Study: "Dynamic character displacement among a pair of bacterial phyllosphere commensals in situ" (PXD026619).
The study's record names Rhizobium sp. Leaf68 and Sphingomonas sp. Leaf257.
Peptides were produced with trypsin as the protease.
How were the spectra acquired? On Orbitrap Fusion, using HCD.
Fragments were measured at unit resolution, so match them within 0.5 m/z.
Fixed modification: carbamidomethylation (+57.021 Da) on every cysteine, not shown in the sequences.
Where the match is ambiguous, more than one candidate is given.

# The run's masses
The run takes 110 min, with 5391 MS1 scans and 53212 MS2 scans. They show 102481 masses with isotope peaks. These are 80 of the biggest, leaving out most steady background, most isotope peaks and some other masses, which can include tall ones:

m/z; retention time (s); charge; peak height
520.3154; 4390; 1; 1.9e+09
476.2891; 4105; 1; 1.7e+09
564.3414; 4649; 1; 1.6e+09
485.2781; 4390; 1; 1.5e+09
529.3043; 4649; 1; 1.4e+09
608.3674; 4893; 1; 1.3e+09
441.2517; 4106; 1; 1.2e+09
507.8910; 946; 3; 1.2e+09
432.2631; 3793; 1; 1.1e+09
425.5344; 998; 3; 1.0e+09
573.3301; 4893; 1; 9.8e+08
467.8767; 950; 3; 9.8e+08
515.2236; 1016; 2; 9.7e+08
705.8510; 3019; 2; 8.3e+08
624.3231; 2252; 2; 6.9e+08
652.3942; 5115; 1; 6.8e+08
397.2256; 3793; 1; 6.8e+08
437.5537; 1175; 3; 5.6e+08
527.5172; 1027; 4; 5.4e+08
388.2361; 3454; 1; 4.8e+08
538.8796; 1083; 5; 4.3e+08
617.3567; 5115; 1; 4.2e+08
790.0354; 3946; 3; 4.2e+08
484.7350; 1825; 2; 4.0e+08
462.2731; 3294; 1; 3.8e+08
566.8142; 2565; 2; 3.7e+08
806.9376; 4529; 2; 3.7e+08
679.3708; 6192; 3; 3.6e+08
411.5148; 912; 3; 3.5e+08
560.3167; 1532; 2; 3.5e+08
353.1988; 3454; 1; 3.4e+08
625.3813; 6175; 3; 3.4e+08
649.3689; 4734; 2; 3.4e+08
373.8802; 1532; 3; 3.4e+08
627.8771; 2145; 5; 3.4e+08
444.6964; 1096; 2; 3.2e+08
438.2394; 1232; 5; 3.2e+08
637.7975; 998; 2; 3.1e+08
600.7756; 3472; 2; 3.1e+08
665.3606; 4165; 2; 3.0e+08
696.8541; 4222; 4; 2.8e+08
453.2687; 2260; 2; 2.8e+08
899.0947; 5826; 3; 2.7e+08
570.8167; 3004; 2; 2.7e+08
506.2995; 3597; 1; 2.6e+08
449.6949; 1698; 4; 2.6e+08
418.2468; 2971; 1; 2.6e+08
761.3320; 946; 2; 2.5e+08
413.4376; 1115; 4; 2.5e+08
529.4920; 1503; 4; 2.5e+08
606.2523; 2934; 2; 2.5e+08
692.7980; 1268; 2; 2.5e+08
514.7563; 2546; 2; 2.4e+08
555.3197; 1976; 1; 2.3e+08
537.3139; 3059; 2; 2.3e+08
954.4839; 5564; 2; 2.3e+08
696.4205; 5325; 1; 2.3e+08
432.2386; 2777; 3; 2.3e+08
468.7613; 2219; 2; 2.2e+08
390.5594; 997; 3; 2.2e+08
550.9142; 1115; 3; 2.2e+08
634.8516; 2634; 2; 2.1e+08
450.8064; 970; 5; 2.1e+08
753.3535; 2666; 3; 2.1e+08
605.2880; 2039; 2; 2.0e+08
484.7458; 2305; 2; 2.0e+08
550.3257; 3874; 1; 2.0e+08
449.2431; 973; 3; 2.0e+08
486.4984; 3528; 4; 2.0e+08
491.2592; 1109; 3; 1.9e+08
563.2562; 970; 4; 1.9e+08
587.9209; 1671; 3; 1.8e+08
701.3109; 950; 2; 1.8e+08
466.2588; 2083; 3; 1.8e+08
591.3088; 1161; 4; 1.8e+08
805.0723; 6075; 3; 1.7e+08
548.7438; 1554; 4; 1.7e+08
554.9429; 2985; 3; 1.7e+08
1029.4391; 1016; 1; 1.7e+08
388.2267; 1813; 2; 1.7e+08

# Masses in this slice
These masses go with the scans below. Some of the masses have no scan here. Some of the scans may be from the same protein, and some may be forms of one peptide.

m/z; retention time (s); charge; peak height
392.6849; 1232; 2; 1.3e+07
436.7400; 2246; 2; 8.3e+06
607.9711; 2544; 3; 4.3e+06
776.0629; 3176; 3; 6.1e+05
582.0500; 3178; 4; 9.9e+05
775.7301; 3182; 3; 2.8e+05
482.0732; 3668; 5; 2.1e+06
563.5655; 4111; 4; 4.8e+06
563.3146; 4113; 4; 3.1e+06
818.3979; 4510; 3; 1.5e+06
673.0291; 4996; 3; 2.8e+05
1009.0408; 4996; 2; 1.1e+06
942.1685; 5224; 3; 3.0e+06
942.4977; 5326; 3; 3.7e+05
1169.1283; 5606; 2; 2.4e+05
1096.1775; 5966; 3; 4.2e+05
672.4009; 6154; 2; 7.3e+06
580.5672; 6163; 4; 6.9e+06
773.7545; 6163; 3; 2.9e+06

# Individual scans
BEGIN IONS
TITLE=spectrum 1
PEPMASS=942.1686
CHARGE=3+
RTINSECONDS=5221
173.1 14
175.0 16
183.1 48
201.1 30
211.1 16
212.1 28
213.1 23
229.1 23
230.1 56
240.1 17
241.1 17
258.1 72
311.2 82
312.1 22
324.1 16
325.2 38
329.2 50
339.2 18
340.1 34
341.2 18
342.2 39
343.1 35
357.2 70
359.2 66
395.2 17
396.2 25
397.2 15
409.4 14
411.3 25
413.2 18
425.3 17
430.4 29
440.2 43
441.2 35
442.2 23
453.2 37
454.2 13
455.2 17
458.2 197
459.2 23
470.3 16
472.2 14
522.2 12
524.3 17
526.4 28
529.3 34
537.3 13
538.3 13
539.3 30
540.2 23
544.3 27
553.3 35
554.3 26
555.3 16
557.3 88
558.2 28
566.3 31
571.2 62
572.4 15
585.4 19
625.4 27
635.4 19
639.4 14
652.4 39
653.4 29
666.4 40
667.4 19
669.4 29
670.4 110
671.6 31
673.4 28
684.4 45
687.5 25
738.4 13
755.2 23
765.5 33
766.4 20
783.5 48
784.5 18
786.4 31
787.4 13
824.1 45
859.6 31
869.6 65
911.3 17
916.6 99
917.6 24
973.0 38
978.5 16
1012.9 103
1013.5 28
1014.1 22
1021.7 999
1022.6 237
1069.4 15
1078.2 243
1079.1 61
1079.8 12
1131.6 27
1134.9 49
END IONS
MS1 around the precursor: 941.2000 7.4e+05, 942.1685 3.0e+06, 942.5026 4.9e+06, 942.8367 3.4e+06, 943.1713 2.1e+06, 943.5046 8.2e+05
What each peak is: 183.1 -> b2-H2O; 201.1 -> b2; 311.2 -> b3-H2O; 329.2 -> b3; 430.4 -> y4; 440.2 -> b4-H2O; 458.2 -> b4; 459.2 -> b4+i; 539.3 -> b5-H2O; 544.3 -> y5; 557.3 -> b5; 558.2 -> b5+i; 652.4 -> b6-H2O; 670.4 -> b6; 671.6 -> b6+i; 673.4 -> y6; 765.5 -> b7-H2O; 766.4 -> b7-H2O+i; 783.5 -> b7; 784.5 -> b7+i; 786.4 -> y7; 787.4 -> y7+i; 824.1 -> y15(2+); 859.6 -> y16(2+); 916.6 -> y17(2+); 973.0 -> y18(2+); 1012.9 -> y19-H2O(2+) or y19-NH3(2+); 1021.7 -> y19(2+); 1078.2 -> y20(2+); 1131.6 -> y10
Likeliest peptide: VTQEVLLPLNATGDIEGCKLENGVVR (very strong)
Source protein: Acyl-CoA dehydrogenase C-terminal domain-containing protein (N4G62_05450, A0ABU5LP38, Sphingomonas sanguinis)

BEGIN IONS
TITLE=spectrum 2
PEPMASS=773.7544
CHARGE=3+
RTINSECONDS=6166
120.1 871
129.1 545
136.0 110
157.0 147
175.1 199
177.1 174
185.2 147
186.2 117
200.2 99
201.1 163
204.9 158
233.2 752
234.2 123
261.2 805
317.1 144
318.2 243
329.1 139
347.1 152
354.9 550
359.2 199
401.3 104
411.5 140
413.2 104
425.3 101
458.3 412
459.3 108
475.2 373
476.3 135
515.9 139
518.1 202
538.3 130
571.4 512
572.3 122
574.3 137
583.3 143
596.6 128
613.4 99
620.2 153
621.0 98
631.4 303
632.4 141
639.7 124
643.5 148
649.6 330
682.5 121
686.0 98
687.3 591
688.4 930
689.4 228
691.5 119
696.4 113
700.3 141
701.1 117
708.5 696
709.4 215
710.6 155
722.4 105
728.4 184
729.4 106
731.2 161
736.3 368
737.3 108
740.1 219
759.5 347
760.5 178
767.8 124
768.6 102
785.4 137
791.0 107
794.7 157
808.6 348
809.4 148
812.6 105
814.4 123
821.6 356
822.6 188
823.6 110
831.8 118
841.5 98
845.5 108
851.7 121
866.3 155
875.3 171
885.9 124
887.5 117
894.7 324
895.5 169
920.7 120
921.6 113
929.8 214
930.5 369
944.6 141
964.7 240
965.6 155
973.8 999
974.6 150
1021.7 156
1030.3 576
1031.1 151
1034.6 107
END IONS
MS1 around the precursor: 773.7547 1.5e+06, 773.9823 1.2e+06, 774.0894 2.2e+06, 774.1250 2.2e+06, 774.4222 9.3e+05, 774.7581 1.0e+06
What each peak is: 120.1 -> F immonium; 175.1 -> y1; 233.2 -> a2; 261.2 -> b2; 354.9 -> y6(2+); 359.2 -> y3; 458.3 -> y4; 459.3 -> y4+i; 571.4 -> y5; 572.3 -> y5+i; 643.5 -> b12(2+); 649.6 -> y18(3+); 682.5 -> y12(2+); 687.3 -> y19(3+); 691.5 -> y6-NH3 or b13-H2O(2+); 700.3 -> b13(2+); 708.5 -> y6; 709.4 -> y6+i; 736.3 -> y20(3+); 740.1 -> y13(2+); 808.6 -> y14(2+); 821.6 -> y7; 822.6 -> y7+i; 894.7 -> y16(2+); 920.7 -> y8; 973.8 -> y18(2+); 1030.3 -> y19(2+); 1034.6 -> y9
Likeliest peptide: IFISAGDHDLTDNVIHLVLAR (very strong)
Source protein: Acyl-CoA dehydrogenase C-terminal domain-containing protein (N4G62_05450, A0ABU5LP38, Sphingomonas sanguinis)

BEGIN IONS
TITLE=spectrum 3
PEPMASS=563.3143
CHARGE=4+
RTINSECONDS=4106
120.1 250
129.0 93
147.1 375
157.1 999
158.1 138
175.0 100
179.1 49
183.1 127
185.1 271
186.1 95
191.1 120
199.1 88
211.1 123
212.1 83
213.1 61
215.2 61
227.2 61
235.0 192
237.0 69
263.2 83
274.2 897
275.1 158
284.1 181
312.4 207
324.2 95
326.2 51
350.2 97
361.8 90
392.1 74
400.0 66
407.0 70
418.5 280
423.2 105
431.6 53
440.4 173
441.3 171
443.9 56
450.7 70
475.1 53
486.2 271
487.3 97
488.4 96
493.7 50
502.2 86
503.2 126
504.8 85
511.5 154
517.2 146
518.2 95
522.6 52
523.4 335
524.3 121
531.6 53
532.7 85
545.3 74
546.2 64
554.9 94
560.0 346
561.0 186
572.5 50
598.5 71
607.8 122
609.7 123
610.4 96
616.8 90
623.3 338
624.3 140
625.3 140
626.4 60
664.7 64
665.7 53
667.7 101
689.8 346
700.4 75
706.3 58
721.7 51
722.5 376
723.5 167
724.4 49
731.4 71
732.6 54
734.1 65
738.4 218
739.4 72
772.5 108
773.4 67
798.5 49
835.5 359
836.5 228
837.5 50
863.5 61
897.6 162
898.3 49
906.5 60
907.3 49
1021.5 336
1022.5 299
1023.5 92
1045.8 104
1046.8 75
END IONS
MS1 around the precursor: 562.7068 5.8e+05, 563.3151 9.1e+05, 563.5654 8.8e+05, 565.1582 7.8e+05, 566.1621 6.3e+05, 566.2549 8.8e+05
What each peak is: 157.1 -> a2 or y1-H2O; 175.0 -> y1; 185.1 -> b2; 274.2 -> y2; 312.4 -> y5(2+); 361.8 -> y6(2+); 423.2 -> b6-H2O; 486.2 -> y4; 487.3 -> y4+i; 523.4 -> y9(2+); 623.3 -> y5; 624.3 -> y5+i; 689.8 -> y20(3+); 722.5 -> y6; 723.5 -> y6+i; 835.5 -> y7; 836.5 -> y7+i
Likeliest peptide: ALGGAARPDLPADPIIVHPDVR (very strong)
Source protein: Acyl-CoA dehydrogenase C-terminal domain-containing protein (N4G62_05450, A0ABU5LP38, Sphingomonas sanguinis)

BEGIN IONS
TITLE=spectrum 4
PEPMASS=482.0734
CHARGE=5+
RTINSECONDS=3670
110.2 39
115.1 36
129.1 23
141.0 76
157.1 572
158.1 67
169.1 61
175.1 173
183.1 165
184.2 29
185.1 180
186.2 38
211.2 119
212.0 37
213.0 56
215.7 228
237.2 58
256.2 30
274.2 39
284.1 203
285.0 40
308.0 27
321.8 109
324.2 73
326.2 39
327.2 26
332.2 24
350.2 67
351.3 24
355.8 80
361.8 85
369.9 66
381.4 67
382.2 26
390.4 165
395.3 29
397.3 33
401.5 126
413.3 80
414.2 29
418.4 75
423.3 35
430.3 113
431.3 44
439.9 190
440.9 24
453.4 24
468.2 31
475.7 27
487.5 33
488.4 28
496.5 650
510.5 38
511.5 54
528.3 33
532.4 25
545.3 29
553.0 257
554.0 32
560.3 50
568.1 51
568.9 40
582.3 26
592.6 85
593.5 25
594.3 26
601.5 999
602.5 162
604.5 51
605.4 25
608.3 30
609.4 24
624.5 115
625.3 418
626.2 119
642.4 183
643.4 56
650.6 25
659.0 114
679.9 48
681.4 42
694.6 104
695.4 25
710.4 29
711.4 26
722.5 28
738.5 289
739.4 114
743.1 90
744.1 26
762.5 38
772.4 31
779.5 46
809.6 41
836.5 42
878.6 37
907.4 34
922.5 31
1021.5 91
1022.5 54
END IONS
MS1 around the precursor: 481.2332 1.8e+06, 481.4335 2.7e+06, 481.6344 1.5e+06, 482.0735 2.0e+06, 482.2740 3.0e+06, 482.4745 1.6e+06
Against scan 3, this peptide measures about 156.10 Da heavier. Shared peaks include that scan's b2 and y1. Shifted by that mass, divided by the ion's charge: that scan's y2 to 430.3 (y3 here), y4 to 642.4 (y5 here), y5 to 779.5 (y6 here), y5(2+) to 390.4 (y6(2+) here), y6 to 878.6 (y7 here).
What each peak is: 157.1 -> a2 or y1-H2O; 175.1 -> y1; 185.1 -> b2; 215.7 -> y3(2+); 321.8 -> y5(2+); 390.4 -> y6(2+); 423.3 -> b6-H2O; 430.3 -> y3; 431.3 -> y3+i; 439.9 -> y7(2+) or y11(3+); 496.5 -> y8(2+); 545.3 -> y4; 553.0 -> y9(2+); 601.5 -> y10(2+); 624.5 -> y5-H2O; 625.3 -> y5-NH3; 626.2 -> y5-NH3+i; 642.4 -> y5; 643.4 -> y5+i; 659.0 -> y11(2+); 694.6 -> y12(2+) or b8; 743.1 -> y13(2+); 762.5 -> y6-NH3; 779.5 -> y6; 878.6 -> y7; 922.5 -> b10
Likeliest peptide: ALGGAARPDLPADPIIVHPDVRR (very strong)
Source protein: Acyl-CoA dehydrogenase C-terminal domain-containing protein (N4G62_05450, A0ABU5LP38, Sphingomonas sanguinis)

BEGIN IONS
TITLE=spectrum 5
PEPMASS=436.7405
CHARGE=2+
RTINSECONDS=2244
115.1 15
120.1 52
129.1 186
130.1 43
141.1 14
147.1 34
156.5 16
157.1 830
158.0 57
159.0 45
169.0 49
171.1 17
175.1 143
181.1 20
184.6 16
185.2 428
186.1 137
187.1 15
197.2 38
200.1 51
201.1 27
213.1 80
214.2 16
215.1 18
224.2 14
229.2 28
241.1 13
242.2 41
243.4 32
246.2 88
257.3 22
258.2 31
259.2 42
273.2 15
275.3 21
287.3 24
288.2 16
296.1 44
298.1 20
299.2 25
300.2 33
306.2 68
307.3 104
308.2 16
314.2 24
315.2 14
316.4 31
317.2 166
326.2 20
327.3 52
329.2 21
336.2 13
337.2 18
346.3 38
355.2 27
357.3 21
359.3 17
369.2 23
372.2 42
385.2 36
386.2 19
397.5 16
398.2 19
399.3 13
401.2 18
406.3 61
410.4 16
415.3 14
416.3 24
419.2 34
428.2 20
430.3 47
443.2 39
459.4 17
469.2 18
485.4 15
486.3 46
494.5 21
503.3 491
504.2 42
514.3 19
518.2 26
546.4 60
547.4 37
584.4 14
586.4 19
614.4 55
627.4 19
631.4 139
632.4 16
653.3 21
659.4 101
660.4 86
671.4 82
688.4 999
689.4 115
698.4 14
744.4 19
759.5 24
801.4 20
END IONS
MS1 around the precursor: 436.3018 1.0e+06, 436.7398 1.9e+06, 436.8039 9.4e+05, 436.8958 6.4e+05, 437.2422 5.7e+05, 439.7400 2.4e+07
What each peak is: 157.1 -> a2; 175.1 -> y1; 185.2 -> b2; 229.2 -> y2-NH3; 242.2 -> b3; 246.2 -> y2; 299.2 -> y3-H2O; 300.2 -> y3-NH3; 317.2 -> y3; 486.3 -> y4-NH3; 503.3 -> y4; 504.2 -> y4+i; 614.4 -> y5-NH3; 631.4 -> y5; 632.4 -> y5+i; 671.4 -> y6-NH3; 688.4 -> y6; 689.4 -> y6+i; 801.4 -> y7
Likeliest peptide: ALGQWAAR (very strong)
Source protein: Acyl-CoA dehydrogenase C-terminal domain-containing protein (N4G62_05450, A0ABU5LP38, Sphingomonas sanguinis)

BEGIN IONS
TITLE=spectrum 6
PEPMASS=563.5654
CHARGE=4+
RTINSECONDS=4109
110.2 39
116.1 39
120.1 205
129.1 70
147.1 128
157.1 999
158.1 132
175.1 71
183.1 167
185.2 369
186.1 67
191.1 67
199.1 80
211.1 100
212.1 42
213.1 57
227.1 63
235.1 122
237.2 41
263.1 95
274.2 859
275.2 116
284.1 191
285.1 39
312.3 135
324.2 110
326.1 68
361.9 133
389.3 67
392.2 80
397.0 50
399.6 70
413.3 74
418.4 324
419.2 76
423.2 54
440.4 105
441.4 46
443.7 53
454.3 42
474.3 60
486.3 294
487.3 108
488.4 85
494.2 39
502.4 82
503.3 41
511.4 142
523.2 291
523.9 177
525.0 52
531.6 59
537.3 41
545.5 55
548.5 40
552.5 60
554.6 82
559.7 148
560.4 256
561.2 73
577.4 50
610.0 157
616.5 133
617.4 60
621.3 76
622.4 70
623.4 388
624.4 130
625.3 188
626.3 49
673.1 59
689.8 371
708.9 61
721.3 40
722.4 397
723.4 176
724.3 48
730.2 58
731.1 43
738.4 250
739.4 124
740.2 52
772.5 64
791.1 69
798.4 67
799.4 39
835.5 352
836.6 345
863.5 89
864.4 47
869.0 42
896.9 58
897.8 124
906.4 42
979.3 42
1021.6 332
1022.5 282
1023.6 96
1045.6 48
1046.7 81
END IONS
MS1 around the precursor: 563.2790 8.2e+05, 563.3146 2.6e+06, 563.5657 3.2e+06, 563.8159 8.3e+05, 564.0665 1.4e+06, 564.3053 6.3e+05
What each peak is: 110.2 -> H immonium; 157.1 -> a2 or y1-H2O; 175.1 -> y1; 185.2 -> b2; 274.2 -> y2; 312.3 -> y5(2+); 361.9 -> y6(2+); 389.3 -> y3; 418.4 -> y7(2+); 423.2 -> b6-H2O; 486.3 -> y4; 487.3 -> y4+i; 616.5 -> y11(2+); 623.4 -> y5; 624.4 -> y5+i; 689.8 -> y20(3+); 722.4 -> y6; 723.4 -> y6+i; 835.5 -> y7; 1045.6 -> y9
Likeliest peptide: ALGGAARPDLPADPIIVHPDVR as its M+1 isotope (very strong)
Source protein: Acyl-CoA dehydrogenase C-terminal domain-containing protein (N4G62_05450, A0ABU5LP38, Sphingomonas sanguinis)

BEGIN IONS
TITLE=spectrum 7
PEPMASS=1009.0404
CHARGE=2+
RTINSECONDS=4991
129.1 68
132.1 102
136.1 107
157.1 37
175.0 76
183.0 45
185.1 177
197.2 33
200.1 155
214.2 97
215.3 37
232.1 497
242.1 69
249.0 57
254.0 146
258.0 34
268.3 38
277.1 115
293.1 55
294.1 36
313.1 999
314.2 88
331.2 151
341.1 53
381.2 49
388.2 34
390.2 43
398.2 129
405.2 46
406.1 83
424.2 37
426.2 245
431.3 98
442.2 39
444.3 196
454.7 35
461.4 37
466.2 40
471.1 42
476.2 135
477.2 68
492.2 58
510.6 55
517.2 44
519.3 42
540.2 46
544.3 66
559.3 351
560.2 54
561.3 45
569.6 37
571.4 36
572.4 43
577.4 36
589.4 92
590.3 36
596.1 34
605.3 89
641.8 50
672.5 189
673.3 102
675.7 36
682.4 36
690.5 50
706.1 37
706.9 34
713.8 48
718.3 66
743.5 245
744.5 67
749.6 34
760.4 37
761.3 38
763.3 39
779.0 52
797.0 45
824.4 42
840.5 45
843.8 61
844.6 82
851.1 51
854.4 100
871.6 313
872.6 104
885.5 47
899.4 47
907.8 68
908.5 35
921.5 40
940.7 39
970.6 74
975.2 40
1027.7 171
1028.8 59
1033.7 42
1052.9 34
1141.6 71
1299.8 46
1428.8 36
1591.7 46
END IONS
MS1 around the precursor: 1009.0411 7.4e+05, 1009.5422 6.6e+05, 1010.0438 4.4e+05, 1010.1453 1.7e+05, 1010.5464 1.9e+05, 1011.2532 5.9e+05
What each peak is: 136.1 -> Y immonium; 175.0 -> y1; 185.1 -> b2; 214.2 -> y2-H2O; 232.1 -> y2; 313.1 -> b3; 331.2 -> y3; 398.2 -> a4; 426.2 -> b4; 444.3 -> y4; 559.3 -> y5; 560.2 -> y5+i; 572.4 -> b5-NH3; 589.4 -> b5; 590.3 -> b5+i; 672.5 -> y6; 673.3 -> y6+i; 690.5 -> a6; 718.3 -> b6; 743.5 -> y7; 744.5 -> y7+i; 854.4 -> y8-NH3; 871.6 -> y8; 872.6 -> y8+i; 970.6 -> y9; 1027.7 -> y10; 1028.8 -> y10+i; 1141.6 -> y11; 1299.8 -> y13; 1428.8 -> y14
Likeliest peptide: IAQIYEGTNGVQALDLVGR (very strong)
Source protein: Acyl-CoA dehydrogenase C-terminal domain-containing protein (N4G62_05450, A0ABU5LP38, Sphingomonas sanguinis)

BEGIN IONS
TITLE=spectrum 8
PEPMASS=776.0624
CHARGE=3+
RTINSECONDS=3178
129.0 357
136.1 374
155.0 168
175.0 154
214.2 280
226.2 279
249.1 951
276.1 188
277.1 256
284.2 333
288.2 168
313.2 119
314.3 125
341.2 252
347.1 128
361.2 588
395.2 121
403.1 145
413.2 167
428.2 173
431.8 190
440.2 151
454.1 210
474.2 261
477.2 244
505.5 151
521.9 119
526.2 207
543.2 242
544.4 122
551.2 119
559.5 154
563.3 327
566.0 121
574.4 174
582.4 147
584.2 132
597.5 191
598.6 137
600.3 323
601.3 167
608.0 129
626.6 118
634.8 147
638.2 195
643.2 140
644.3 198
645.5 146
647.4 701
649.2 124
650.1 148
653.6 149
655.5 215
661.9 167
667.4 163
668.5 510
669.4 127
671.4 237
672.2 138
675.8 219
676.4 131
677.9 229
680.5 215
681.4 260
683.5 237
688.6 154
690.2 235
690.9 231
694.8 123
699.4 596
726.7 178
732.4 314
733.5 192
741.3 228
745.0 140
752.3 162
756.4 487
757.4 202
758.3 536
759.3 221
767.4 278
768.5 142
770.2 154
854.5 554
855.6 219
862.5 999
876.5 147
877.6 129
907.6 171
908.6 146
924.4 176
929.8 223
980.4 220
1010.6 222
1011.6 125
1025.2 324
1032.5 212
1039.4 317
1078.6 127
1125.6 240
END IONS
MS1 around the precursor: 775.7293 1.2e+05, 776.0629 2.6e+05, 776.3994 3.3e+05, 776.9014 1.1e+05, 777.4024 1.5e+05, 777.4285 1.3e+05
What each peak is: 136.1 -> Y immonium; 249.1 -> a2; 277.1 -> b2; 284.2 -> y2; 395.2 -> y3-H2O or b7(2+); 413.2 -> y3; 526.2 -> y4; 563.3 -> y11(2+); 647.4 -> y13(2+); 668.5 -> y6; 669.4 -> y6+i; 675.8 -> y14(2+); 732.4 -> b6; 733.5 -> b6+i; 767.4 -> y7; 768.5 -> y7+i; 854.5 -> y8; 855.6 -> y8+i; 876.5 -> b8; 1010.6 -> y10; 1011.6 -> y10+i; 1025.2 -> y21(2+); 1032.5 -> b10; 1125.6 -> y11
Likeliest peptide: YLPKDDGSVGPAN(+0.98)GVSVAAIEHK as its M+1 isotope (strong)
Source protein: Acyl-CoA dehydrogenase C-terminal domain-containing protein (N4G62_05450, A0ABU5LP38, Sphingomonas sanguinis)

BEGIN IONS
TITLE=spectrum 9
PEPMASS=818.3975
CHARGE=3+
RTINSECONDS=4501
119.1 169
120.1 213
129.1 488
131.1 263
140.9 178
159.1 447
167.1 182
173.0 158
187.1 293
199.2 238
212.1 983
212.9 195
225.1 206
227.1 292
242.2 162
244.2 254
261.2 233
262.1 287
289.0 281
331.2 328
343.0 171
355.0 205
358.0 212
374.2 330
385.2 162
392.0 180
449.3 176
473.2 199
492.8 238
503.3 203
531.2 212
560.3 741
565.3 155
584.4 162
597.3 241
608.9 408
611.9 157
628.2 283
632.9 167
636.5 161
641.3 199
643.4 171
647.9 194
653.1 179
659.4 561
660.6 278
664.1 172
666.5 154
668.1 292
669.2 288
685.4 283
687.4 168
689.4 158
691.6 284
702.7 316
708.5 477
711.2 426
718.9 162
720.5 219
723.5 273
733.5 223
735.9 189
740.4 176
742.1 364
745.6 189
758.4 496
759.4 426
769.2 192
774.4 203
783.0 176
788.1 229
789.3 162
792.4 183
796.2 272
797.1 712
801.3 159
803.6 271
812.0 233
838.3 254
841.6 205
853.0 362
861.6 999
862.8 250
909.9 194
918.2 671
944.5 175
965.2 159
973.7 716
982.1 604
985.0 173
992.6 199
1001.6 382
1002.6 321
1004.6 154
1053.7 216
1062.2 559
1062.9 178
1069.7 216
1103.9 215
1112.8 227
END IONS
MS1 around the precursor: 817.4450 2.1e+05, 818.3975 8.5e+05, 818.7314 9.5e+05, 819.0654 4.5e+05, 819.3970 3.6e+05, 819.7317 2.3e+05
What each peak is: 120.1 -> F immonium; 129.1 -> y1-H2O; 131.1 -> a2 or y2(2+); 212.1 -> b3-H2O; 261.2 -> y2; 331.2 -> b4; 374.2 -> y3; 473.2 -> b5-H2O; 503.3 -> y4; 560.3 -> y5; 608.9 -> y11(2+); 659.4 -> y6; 666.5 -> y12(2+); 708.5 -> y18(3+); 723.5 -> y13(2+); 740.4 -> y7-H2O; 742.1 -> y19(3+); 758.4 -> y7; 797.1 -> y14(2+); 861.6 -> y15(2+); 918.2 -> y16(2+); 944.5 -> y8; 982.1 -> y17(2+); 1001.6 -> y9; 1062.2 -> y18(2+); 1112.8 -> y19(2+)
Likeliest peptide: ASATCQLEFNDSKGWVVGELNK (very strong)
Source protein: Acyl-CoA dehydrogenase C-terminal domain-containing protein (N4G62_05450, A0ABU5LP38, Sphingomonas sanguinis)

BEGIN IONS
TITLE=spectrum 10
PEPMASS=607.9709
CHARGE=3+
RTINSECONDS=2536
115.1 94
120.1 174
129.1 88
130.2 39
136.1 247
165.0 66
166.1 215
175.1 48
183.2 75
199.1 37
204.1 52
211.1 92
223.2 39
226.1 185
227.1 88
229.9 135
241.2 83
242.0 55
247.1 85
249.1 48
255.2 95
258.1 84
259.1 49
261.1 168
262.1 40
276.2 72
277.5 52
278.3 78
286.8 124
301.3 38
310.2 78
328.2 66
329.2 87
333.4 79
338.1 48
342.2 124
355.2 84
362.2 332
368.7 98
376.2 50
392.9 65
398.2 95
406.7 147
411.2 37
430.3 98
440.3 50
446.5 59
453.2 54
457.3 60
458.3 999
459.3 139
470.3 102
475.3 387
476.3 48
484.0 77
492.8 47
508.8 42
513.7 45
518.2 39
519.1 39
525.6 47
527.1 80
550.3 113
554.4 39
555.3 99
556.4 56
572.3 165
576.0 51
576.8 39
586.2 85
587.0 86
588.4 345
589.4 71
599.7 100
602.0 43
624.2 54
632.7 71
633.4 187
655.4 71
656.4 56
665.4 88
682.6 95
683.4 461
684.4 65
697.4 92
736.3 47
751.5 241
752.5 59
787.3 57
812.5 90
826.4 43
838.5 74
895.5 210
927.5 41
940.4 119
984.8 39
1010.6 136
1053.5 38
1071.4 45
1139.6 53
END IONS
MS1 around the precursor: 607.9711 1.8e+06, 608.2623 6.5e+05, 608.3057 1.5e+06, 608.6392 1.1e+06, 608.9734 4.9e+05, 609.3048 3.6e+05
What each peak is: 129.1 -> y1-H2O; 136.1 -> Y immonium; 204.1 -> y2; 229.9 -> b4(2+); 241.2 -> b2-NH3; 258.1 -> b2; 261.1 -> y3; 301.3 -> a3; 329.2 -> b3; 342.2 -> b6(2+); 362.2 -> y4; 406.7 -> b7(2+); 430.3 -> a4; 457.3 -> y5-H2O; 458.3 -> b4; 459.3 -> b4+i; 475.3 -> y5; 476.3 -> y5+i; 492.8 -> b9(2+); 555.3 -> b5; 588.4 -> y6; 589.4 -> y6+i; 665.4 -> b6-H2O or b12-H2O(2+); 683.4 -> b6; 684.4 -> b6+i; 751.5 -> y7; 752.5 -> y7+i; 812.5 -> b7; 895.5 -> y9; 927.5 -> b8; 1010.6 -> y10; 1053.5 -> b10-H2O; 1139.6 -> y11
Likeliest peptide: TRAEPQEDGSYLLTGGK (very strong)
Source protein: Acyl-CoA dehydrogenase C-terminal domain-containing protein (N4G62_05450, A0ABU5LP38, Sphingomonas sanguinis)

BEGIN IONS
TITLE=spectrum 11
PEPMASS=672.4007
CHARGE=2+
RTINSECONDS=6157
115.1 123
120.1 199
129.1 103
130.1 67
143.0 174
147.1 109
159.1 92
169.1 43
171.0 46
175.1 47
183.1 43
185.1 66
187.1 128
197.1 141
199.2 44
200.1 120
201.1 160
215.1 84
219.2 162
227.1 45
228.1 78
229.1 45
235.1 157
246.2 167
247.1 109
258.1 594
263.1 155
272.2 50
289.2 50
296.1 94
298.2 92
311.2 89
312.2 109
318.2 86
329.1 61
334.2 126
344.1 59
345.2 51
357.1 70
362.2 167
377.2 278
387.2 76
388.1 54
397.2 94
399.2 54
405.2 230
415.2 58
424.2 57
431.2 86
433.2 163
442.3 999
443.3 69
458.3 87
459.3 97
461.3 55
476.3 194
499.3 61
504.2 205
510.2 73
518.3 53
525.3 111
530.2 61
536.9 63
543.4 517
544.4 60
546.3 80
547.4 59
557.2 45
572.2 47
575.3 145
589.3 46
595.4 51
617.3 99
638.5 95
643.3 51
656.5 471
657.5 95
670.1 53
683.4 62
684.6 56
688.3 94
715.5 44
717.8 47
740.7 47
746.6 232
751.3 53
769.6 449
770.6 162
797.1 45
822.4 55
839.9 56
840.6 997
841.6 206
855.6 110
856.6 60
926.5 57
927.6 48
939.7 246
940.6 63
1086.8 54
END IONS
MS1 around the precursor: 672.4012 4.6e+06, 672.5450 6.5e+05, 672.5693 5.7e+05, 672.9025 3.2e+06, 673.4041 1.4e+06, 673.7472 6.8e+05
What each peak is: 115.1 -> a2; 120.1 -> F immonium; 129.1 -> y1-H2O; 143.0 -> b2; 147.1 -> y1; 246.2 -> y2; 258.1 -> b3; 377.2 -> a4; 387.2 -> b4-H2O; 405.2 -> b4; 424.2 -> y4-H2O; 442.3 -> y4; 443.3 -> y4+i; 476.3 -> a5; 504.2 -> b5; 525.3 -> y5-H2O; 543.4 -> y5; 544.4 -> y5+i; 557.2 -> b6-H2O; 575.3 -> b6; 638.5 -> y6-H2O; 656.5 -> y6; 657.5 -> y6+i; 688.3 -> b7; 769.6 -> y7; 770.6 -> y7+i; 840.6 -> y8; 841.6 -> y8+i; 939.7 -> y9; 940.6 -> y9+i; 1086.8 -> y10
Likeliest peptide: AADFVALLTPVVK (very strong)
Source protein: Acyl-CoA dehydrogenase C-terminal domain-containing protein (N4G62_05450, A0ABU5LP38, Sphingomonas sanguinis)

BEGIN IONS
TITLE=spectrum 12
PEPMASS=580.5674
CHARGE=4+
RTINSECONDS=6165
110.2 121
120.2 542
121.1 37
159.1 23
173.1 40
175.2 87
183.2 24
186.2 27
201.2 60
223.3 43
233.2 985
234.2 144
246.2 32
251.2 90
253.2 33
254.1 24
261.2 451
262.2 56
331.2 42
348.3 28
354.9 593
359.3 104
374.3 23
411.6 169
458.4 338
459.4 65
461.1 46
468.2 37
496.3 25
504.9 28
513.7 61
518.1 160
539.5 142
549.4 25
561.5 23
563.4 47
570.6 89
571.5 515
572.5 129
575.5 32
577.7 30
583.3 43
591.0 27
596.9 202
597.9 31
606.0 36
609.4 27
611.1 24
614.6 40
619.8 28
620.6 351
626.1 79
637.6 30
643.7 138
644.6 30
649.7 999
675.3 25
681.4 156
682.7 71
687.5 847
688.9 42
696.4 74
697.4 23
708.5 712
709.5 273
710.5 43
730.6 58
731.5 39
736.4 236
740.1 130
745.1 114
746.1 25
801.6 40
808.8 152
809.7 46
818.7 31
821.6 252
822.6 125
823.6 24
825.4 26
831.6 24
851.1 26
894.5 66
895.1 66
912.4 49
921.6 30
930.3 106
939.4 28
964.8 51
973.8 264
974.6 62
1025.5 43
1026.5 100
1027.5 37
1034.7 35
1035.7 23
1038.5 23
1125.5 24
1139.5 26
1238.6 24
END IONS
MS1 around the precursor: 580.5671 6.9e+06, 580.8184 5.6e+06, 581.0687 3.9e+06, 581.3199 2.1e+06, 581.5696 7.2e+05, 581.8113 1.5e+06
The same neutral mass as scan 2, at another charge and at about the same time. Recurring here: that scan's y7, y9, y13(2+), y14(2+), y18(2+), y18(3+), y19(3+) and y20(3+).
What each peak is: 110.2 -> H immonium; 120.2 -> F immonium; 175.2 -> y1; 233.2 -> a2; 246.2 -> y2; 261.2 -> b2; 354.9 -> y6(2+); 359.3 -> y3; 374.3 -> b3; 411.6 -> y7(2+); 458.4 -> y4; 459.4 -> y4+i; 518.1 -> y9(2+); 539.5 -> y14(3+); 571.5 -> y5; 572.5 -> y5+i; 596.9 -> y16(3+); 620.6 -> y17(3+); 626.1 -> y11(2+); 643.7 -> b12(2+) or y18-H2O(3+); 649.7 -> y18(3+); 681.4 -> y19-H2O(3+) or y19-NH3(3+); 687.5 -> y19(3+); 708.5 -> y6; 709.5 -> y6+i; 736.4 -> y20(3+); 740.1 -> y13(2+); 808.8 -> y14(2+); 821.6 -> y7; 822.6 -> y7+i; 930.3 -> y17(2+); 973.8 -> y18(2+); 1034.7 -> y9; 1035.7 -> y9+i
Likeliest peptide: IFISAGDHDLTDNVIHLVLAR (very strong)
Source protein: Acyl-CoA dehydrogenase C-terminal domain-containing protein (N4G62_05450, A0ABU5LP38, Sphingomonas sanguinis)

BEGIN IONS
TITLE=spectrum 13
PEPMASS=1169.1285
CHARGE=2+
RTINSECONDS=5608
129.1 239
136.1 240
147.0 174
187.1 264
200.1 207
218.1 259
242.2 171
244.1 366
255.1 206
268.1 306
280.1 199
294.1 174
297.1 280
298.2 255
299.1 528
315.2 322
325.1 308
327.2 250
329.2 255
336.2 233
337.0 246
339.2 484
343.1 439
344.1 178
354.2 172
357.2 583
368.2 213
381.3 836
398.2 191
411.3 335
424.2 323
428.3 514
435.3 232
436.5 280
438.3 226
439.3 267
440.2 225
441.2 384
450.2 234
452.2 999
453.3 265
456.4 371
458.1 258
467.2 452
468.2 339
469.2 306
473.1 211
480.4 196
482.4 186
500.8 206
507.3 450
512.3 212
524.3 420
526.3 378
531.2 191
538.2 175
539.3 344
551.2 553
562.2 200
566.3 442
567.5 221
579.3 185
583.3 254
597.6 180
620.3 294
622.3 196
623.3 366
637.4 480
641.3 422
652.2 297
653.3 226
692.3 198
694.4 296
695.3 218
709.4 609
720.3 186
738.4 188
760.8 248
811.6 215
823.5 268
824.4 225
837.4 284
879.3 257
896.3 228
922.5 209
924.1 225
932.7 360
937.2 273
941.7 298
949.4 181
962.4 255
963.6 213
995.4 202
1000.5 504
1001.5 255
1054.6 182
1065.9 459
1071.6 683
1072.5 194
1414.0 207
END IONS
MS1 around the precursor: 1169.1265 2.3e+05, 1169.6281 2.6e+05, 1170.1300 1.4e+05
What each peak is: 129.1 -> y1-H2O; 136.1 -> Y immonium; 187.1 -> b2; 200.1 -> y2-H2O; 218.1 -> y2; 268.1 -> b3-H2O; 315.2 -> a4; 381.3 -> y3; 428.3 -> a5; 438.3 -> b5-H2O; 452.2 -> y4; 453.3 -> y4+i; 456.4 -> b5; 551.2 -> y5; 566.3 -> b6-H2O; 622.3 -> y6; 641.3 -> b7; 709.4 -> y7; 811.6 -> b9; 837.4 -> y8; 941.7 -> y18(2+); 1000.5 -> y9; 1001.5 -> y9+i; 1071.6 -> y10; 1072.5 -> y10+i
Likeliest peptide: VSVGIQGLGINEVAYQSAVAYAK (moderate); else VSVGIQGLGVNEIAYQSAVAYAK (very weak)
Source protein: Acyl-CoA dehydrogenase C-terminal domain-containing protein (N4G62_05450, A0ABU5LP38, Sphingomonas sanguinis), if the peptide is right

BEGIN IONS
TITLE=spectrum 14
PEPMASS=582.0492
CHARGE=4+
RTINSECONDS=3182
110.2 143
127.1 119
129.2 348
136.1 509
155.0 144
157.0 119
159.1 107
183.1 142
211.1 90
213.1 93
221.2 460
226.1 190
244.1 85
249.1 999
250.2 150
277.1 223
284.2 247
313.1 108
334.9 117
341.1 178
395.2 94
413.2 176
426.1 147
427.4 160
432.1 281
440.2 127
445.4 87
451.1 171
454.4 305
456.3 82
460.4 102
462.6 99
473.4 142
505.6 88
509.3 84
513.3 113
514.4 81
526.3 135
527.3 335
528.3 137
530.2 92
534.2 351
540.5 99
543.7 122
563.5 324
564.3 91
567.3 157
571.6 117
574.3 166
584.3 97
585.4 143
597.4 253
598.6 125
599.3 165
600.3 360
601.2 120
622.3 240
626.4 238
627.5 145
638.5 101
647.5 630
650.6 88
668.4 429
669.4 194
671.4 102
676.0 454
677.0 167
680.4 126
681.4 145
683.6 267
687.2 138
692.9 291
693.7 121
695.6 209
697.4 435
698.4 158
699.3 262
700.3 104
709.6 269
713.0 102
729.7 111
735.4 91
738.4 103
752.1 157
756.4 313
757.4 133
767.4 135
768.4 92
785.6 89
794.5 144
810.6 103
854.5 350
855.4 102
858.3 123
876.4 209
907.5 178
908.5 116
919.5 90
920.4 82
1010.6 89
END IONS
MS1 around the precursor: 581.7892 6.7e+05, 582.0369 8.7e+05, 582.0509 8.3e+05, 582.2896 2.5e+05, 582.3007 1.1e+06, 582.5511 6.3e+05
What each peak is: 110.2 -> H immonium; 129.2 -> y1-H2O; 136.1 -> Y immonium; 249.1 -> a2; 277.1 -> b2; 284.2 -> y2; 395.2 -> y3-H2O or b7(2+); 413.2 -> y3; 509.3 -> y4-NH3; 526.3 -> y4; 563.5 -> y11(2+); 597.4 -> y5; 598.6 -> y5+i; 647.5 -> y13(2+); 668.4 -> y6; 669.4 -> y6+i; 676.0 -> y14(2+); 767.4 -> y7; 854.5 -> y8; 855.4 -> y8+i; 876.4 -> b8; 1010.6 -> y10
Likeliest peptide: YLPKDDGSVGPAN(+0.98)GVSVAAIEHK (strong)
Source protein: Acyl-CoA dehydrogenase C-terminal domain-containing protein (N4G62_05450, A0ABU5LP38, Sphingomonas sanguinis)

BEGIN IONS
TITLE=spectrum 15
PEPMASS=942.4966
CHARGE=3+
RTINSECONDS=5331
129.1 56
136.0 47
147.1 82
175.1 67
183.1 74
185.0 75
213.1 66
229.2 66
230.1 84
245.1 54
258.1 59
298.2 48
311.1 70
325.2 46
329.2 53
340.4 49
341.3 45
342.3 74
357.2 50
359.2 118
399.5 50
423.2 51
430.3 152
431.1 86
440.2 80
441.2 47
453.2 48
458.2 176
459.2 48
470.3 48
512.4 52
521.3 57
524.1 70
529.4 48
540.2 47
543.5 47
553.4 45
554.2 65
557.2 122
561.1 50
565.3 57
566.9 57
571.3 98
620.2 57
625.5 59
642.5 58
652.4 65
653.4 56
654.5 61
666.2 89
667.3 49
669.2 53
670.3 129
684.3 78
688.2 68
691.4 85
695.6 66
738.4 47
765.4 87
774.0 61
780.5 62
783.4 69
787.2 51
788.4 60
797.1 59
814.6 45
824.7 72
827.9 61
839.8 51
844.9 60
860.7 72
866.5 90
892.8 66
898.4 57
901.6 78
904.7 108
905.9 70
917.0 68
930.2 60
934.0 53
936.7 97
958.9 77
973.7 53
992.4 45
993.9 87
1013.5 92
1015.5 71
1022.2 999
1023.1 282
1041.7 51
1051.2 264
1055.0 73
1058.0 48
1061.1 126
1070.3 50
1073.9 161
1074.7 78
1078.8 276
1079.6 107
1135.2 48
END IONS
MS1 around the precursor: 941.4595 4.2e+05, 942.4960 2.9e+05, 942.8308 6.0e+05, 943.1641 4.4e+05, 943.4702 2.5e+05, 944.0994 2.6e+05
Compared with scan 1, the neutral mass is about 0.98 Da heavier. Shared peaks include scan 1's b3, b4, b5, b6, b7, y4 and y19(2+).
What each peak is: 175.1 -> y1; 183.1 -> b2-H2O; 311.1 -> b3-H2O; 329.2 -> b3; 430.3 -> y4; 440.2 -> b4-H2O; 458.2 -> b4; 459.2 -> b4+i; 557.2 -> b5; 652.4 -> b6-H2O; 670.3 -> b6; 783.4 -> b7; 936.7 -> p-H2O(3+); 1013.5 -> y19-NH3(2+) or y19-H2O(2+); 1022.2 -> y19(2+); 1078.8 -> y20(2+)
Likeliest peptide: VTQEVLLPLNATGDIEGCKLEN(+0.98)GVVR (strong)
Source protein: Acyl-CoA dehydrogenase C-terminal domain-containing protein (N4G62_05450, A0ABU5LP38, Sphingomonas sanguinis)

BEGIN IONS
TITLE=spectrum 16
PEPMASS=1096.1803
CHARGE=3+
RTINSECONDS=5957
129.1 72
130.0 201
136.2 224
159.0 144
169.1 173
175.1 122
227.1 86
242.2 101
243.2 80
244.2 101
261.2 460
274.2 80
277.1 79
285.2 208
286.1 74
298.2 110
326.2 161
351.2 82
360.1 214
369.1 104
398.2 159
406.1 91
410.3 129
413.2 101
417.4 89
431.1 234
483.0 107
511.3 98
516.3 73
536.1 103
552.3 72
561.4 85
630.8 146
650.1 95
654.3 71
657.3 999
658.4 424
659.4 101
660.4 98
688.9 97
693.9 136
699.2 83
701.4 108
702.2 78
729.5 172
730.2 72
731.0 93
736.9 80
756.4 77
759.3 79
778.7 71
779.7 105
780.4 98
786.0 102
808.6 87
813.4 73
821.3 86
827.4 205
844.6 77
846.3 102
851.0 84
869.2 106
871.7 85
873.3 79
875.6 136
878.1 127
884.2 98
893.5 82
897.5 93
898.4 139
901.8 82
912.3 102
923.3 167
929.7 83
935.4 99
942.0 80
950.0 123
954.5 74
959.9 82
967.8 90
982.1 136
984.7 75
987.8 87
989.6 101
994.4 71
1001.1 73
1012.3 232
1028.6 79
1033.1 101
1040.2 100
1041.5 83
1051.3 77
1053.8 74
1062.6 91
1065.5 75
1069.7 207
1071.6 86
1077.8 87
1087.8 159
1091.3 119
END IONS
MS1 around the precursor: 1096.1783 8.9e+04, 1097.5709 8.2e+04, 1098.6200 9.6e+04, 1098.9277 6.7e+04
What each peak is: 129.1 -> y1-H2O; 136.2 -> Y immonium; 159.0 -> W immonium; 261.2 -> y2; 360.1 -> y3; 413.2 -> y4-H2O; 431.1 -> y4; 657.3 -> y6; 658.4 -> y6+i; 779.7 -> y15(2+); 821.3 -> b15(2+); 827.4 -> y8; 994.4 -> y10-H2O; 1012.3 -> y10; 1069.7 -> y11
Likeliest peptide: EAYSQFCEGGWAALASPVEYGGQGLPEAVNK as its M+1 isotope (strong)
Source protein: Acyl-CoA dehydrogenase C-terminal domain-containing protein (N4G62_05450, A0ABU5LP38, Sphingomonas sanguinis)

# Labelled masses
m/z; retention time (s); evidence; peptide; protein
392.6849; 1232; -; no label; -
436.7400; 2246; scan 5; ALGQWAAR; Acyl-CoA dehydrogenase C-terminal domain-containing protein (A0ABU5LP38)
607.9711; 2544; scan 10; TRAEPQEDGSYLLTGGK; Acyl-CoA dehydrogenase C-terminal domain-containing protein (A0ABU5LP38)
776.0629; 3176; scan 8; YLPKDDGSVGPAN(+0.98)GVSVAAIEHK as its M+1 isotope; Acyl-CoA dehydrogenase C-terminal domain-containing protein (A0ABU5LP38)
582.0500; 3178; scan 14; YLPKDDGSVGPAN(+0.98)GVSVAAIEHK; Acyl-CoA dehydrogenase C-terminal domain-containing protein (A0ABU5LP38)
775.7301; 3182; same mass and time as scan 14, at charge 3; YLPKDDGSVGPAN(+0.98)GVSVAAIEHK; Acyl-CoA dehydrogenase C-terminal domain-containing protein (A0ABU5LP38)
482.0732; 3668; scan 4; ALGGAARPDLPADPIIVHPDVRR; Acyl-CoA dehydrogenase C-terminal domain-containing protein (A0ABU5LP38)
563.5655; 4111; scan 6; ALGGAARPDLPADPIIVHPDVR as its M+1 isotope; Acyl-CoA dehydrogenase C-terminal domain-containing protein (A0ABU5LP38)
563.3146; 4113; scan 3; ALGGAARPDLPADPIIVHPDVR; Acyl-CoA dehydrogenase C-terminal domain-containing protein (A0ABU5LP38)
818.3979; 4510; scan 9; ASATCQLEFNDSKGWVVGELNK; Acyl-CoA dehydrogenase C-terminal domain-containing protein (A0ABU5LP38)
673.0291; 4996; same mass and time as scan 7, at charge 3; IAQIYEGTNGVQALDLVGR; Acyl-CoA dehydrogenase C-terminal domain-containing protein (A0ABU5LP38)
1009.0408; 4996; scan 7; IAQIYEGTNGVQALDLVGR; Acyl-CoA dehydrogenase C-terminal domain-containing protein (A0ABU5LP38)
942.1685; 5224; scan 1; VTQEVLLPLNATGDIEGCKLENGVVR; Acyl-CoA dehydrogenase C-terminal domain-containing protein (A0ABU5LP38)
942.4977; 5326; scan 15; VTQEVLLPLNATGDIEGCKLEN(+0.98)GVVR; Acyl-CoA dehydrogenase C-terminal domain-containing protein (A0ABU5LP38)
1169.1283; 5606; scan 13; VSVGIQGLGINEVAYQSAVAYAK (uncertain); Acyl-CoA dehydrogenase C-terminal domain-containing protein (A0ABU5LP38), if the peptide is right
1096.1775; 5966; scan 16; EAYSQFCEGGWAALASPVEYGGQGLPEAVNK as its M+1 isotope; Acyl-CoA dehydrogenase C-terminal domain-containing protein (A0ABU5LP38)
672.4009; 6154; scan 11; AADFVALLTPVVK; Acyl-CoA dehydrogenase C-terminal domain-containing protein (A0ABU5LP38)
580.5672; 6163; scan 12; IFISAGDHDLTDNVIHLVLAR; Acyl-CoA dehydrogenase C-terminal domain-containing protein (A0ABU5LP38)
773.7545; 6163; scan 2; IFISAGDHDLTDNVIHLVLAR; Acyl-CoA dehydrogenase C-terminal domain-containing protein (A0ABU5LP38)

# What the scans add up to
- Scans 1, 2, 3, 4, 5, 6, 7, 8, 9, 10, 11, 12, 14, 15 and 16: 11 peptides of Acyl-CoA dehydrogenase C-terminal domain-containing protein (N4G62_05450, A0ABU5LP38, Sphingomonas sanguinis). These scans cover residues 48-73, 80-110, 178-215, 234-256, 261-282, 325-347, 361-368, 385-397 and 435-453 of its 598 residues. Scan 13 may belong here too.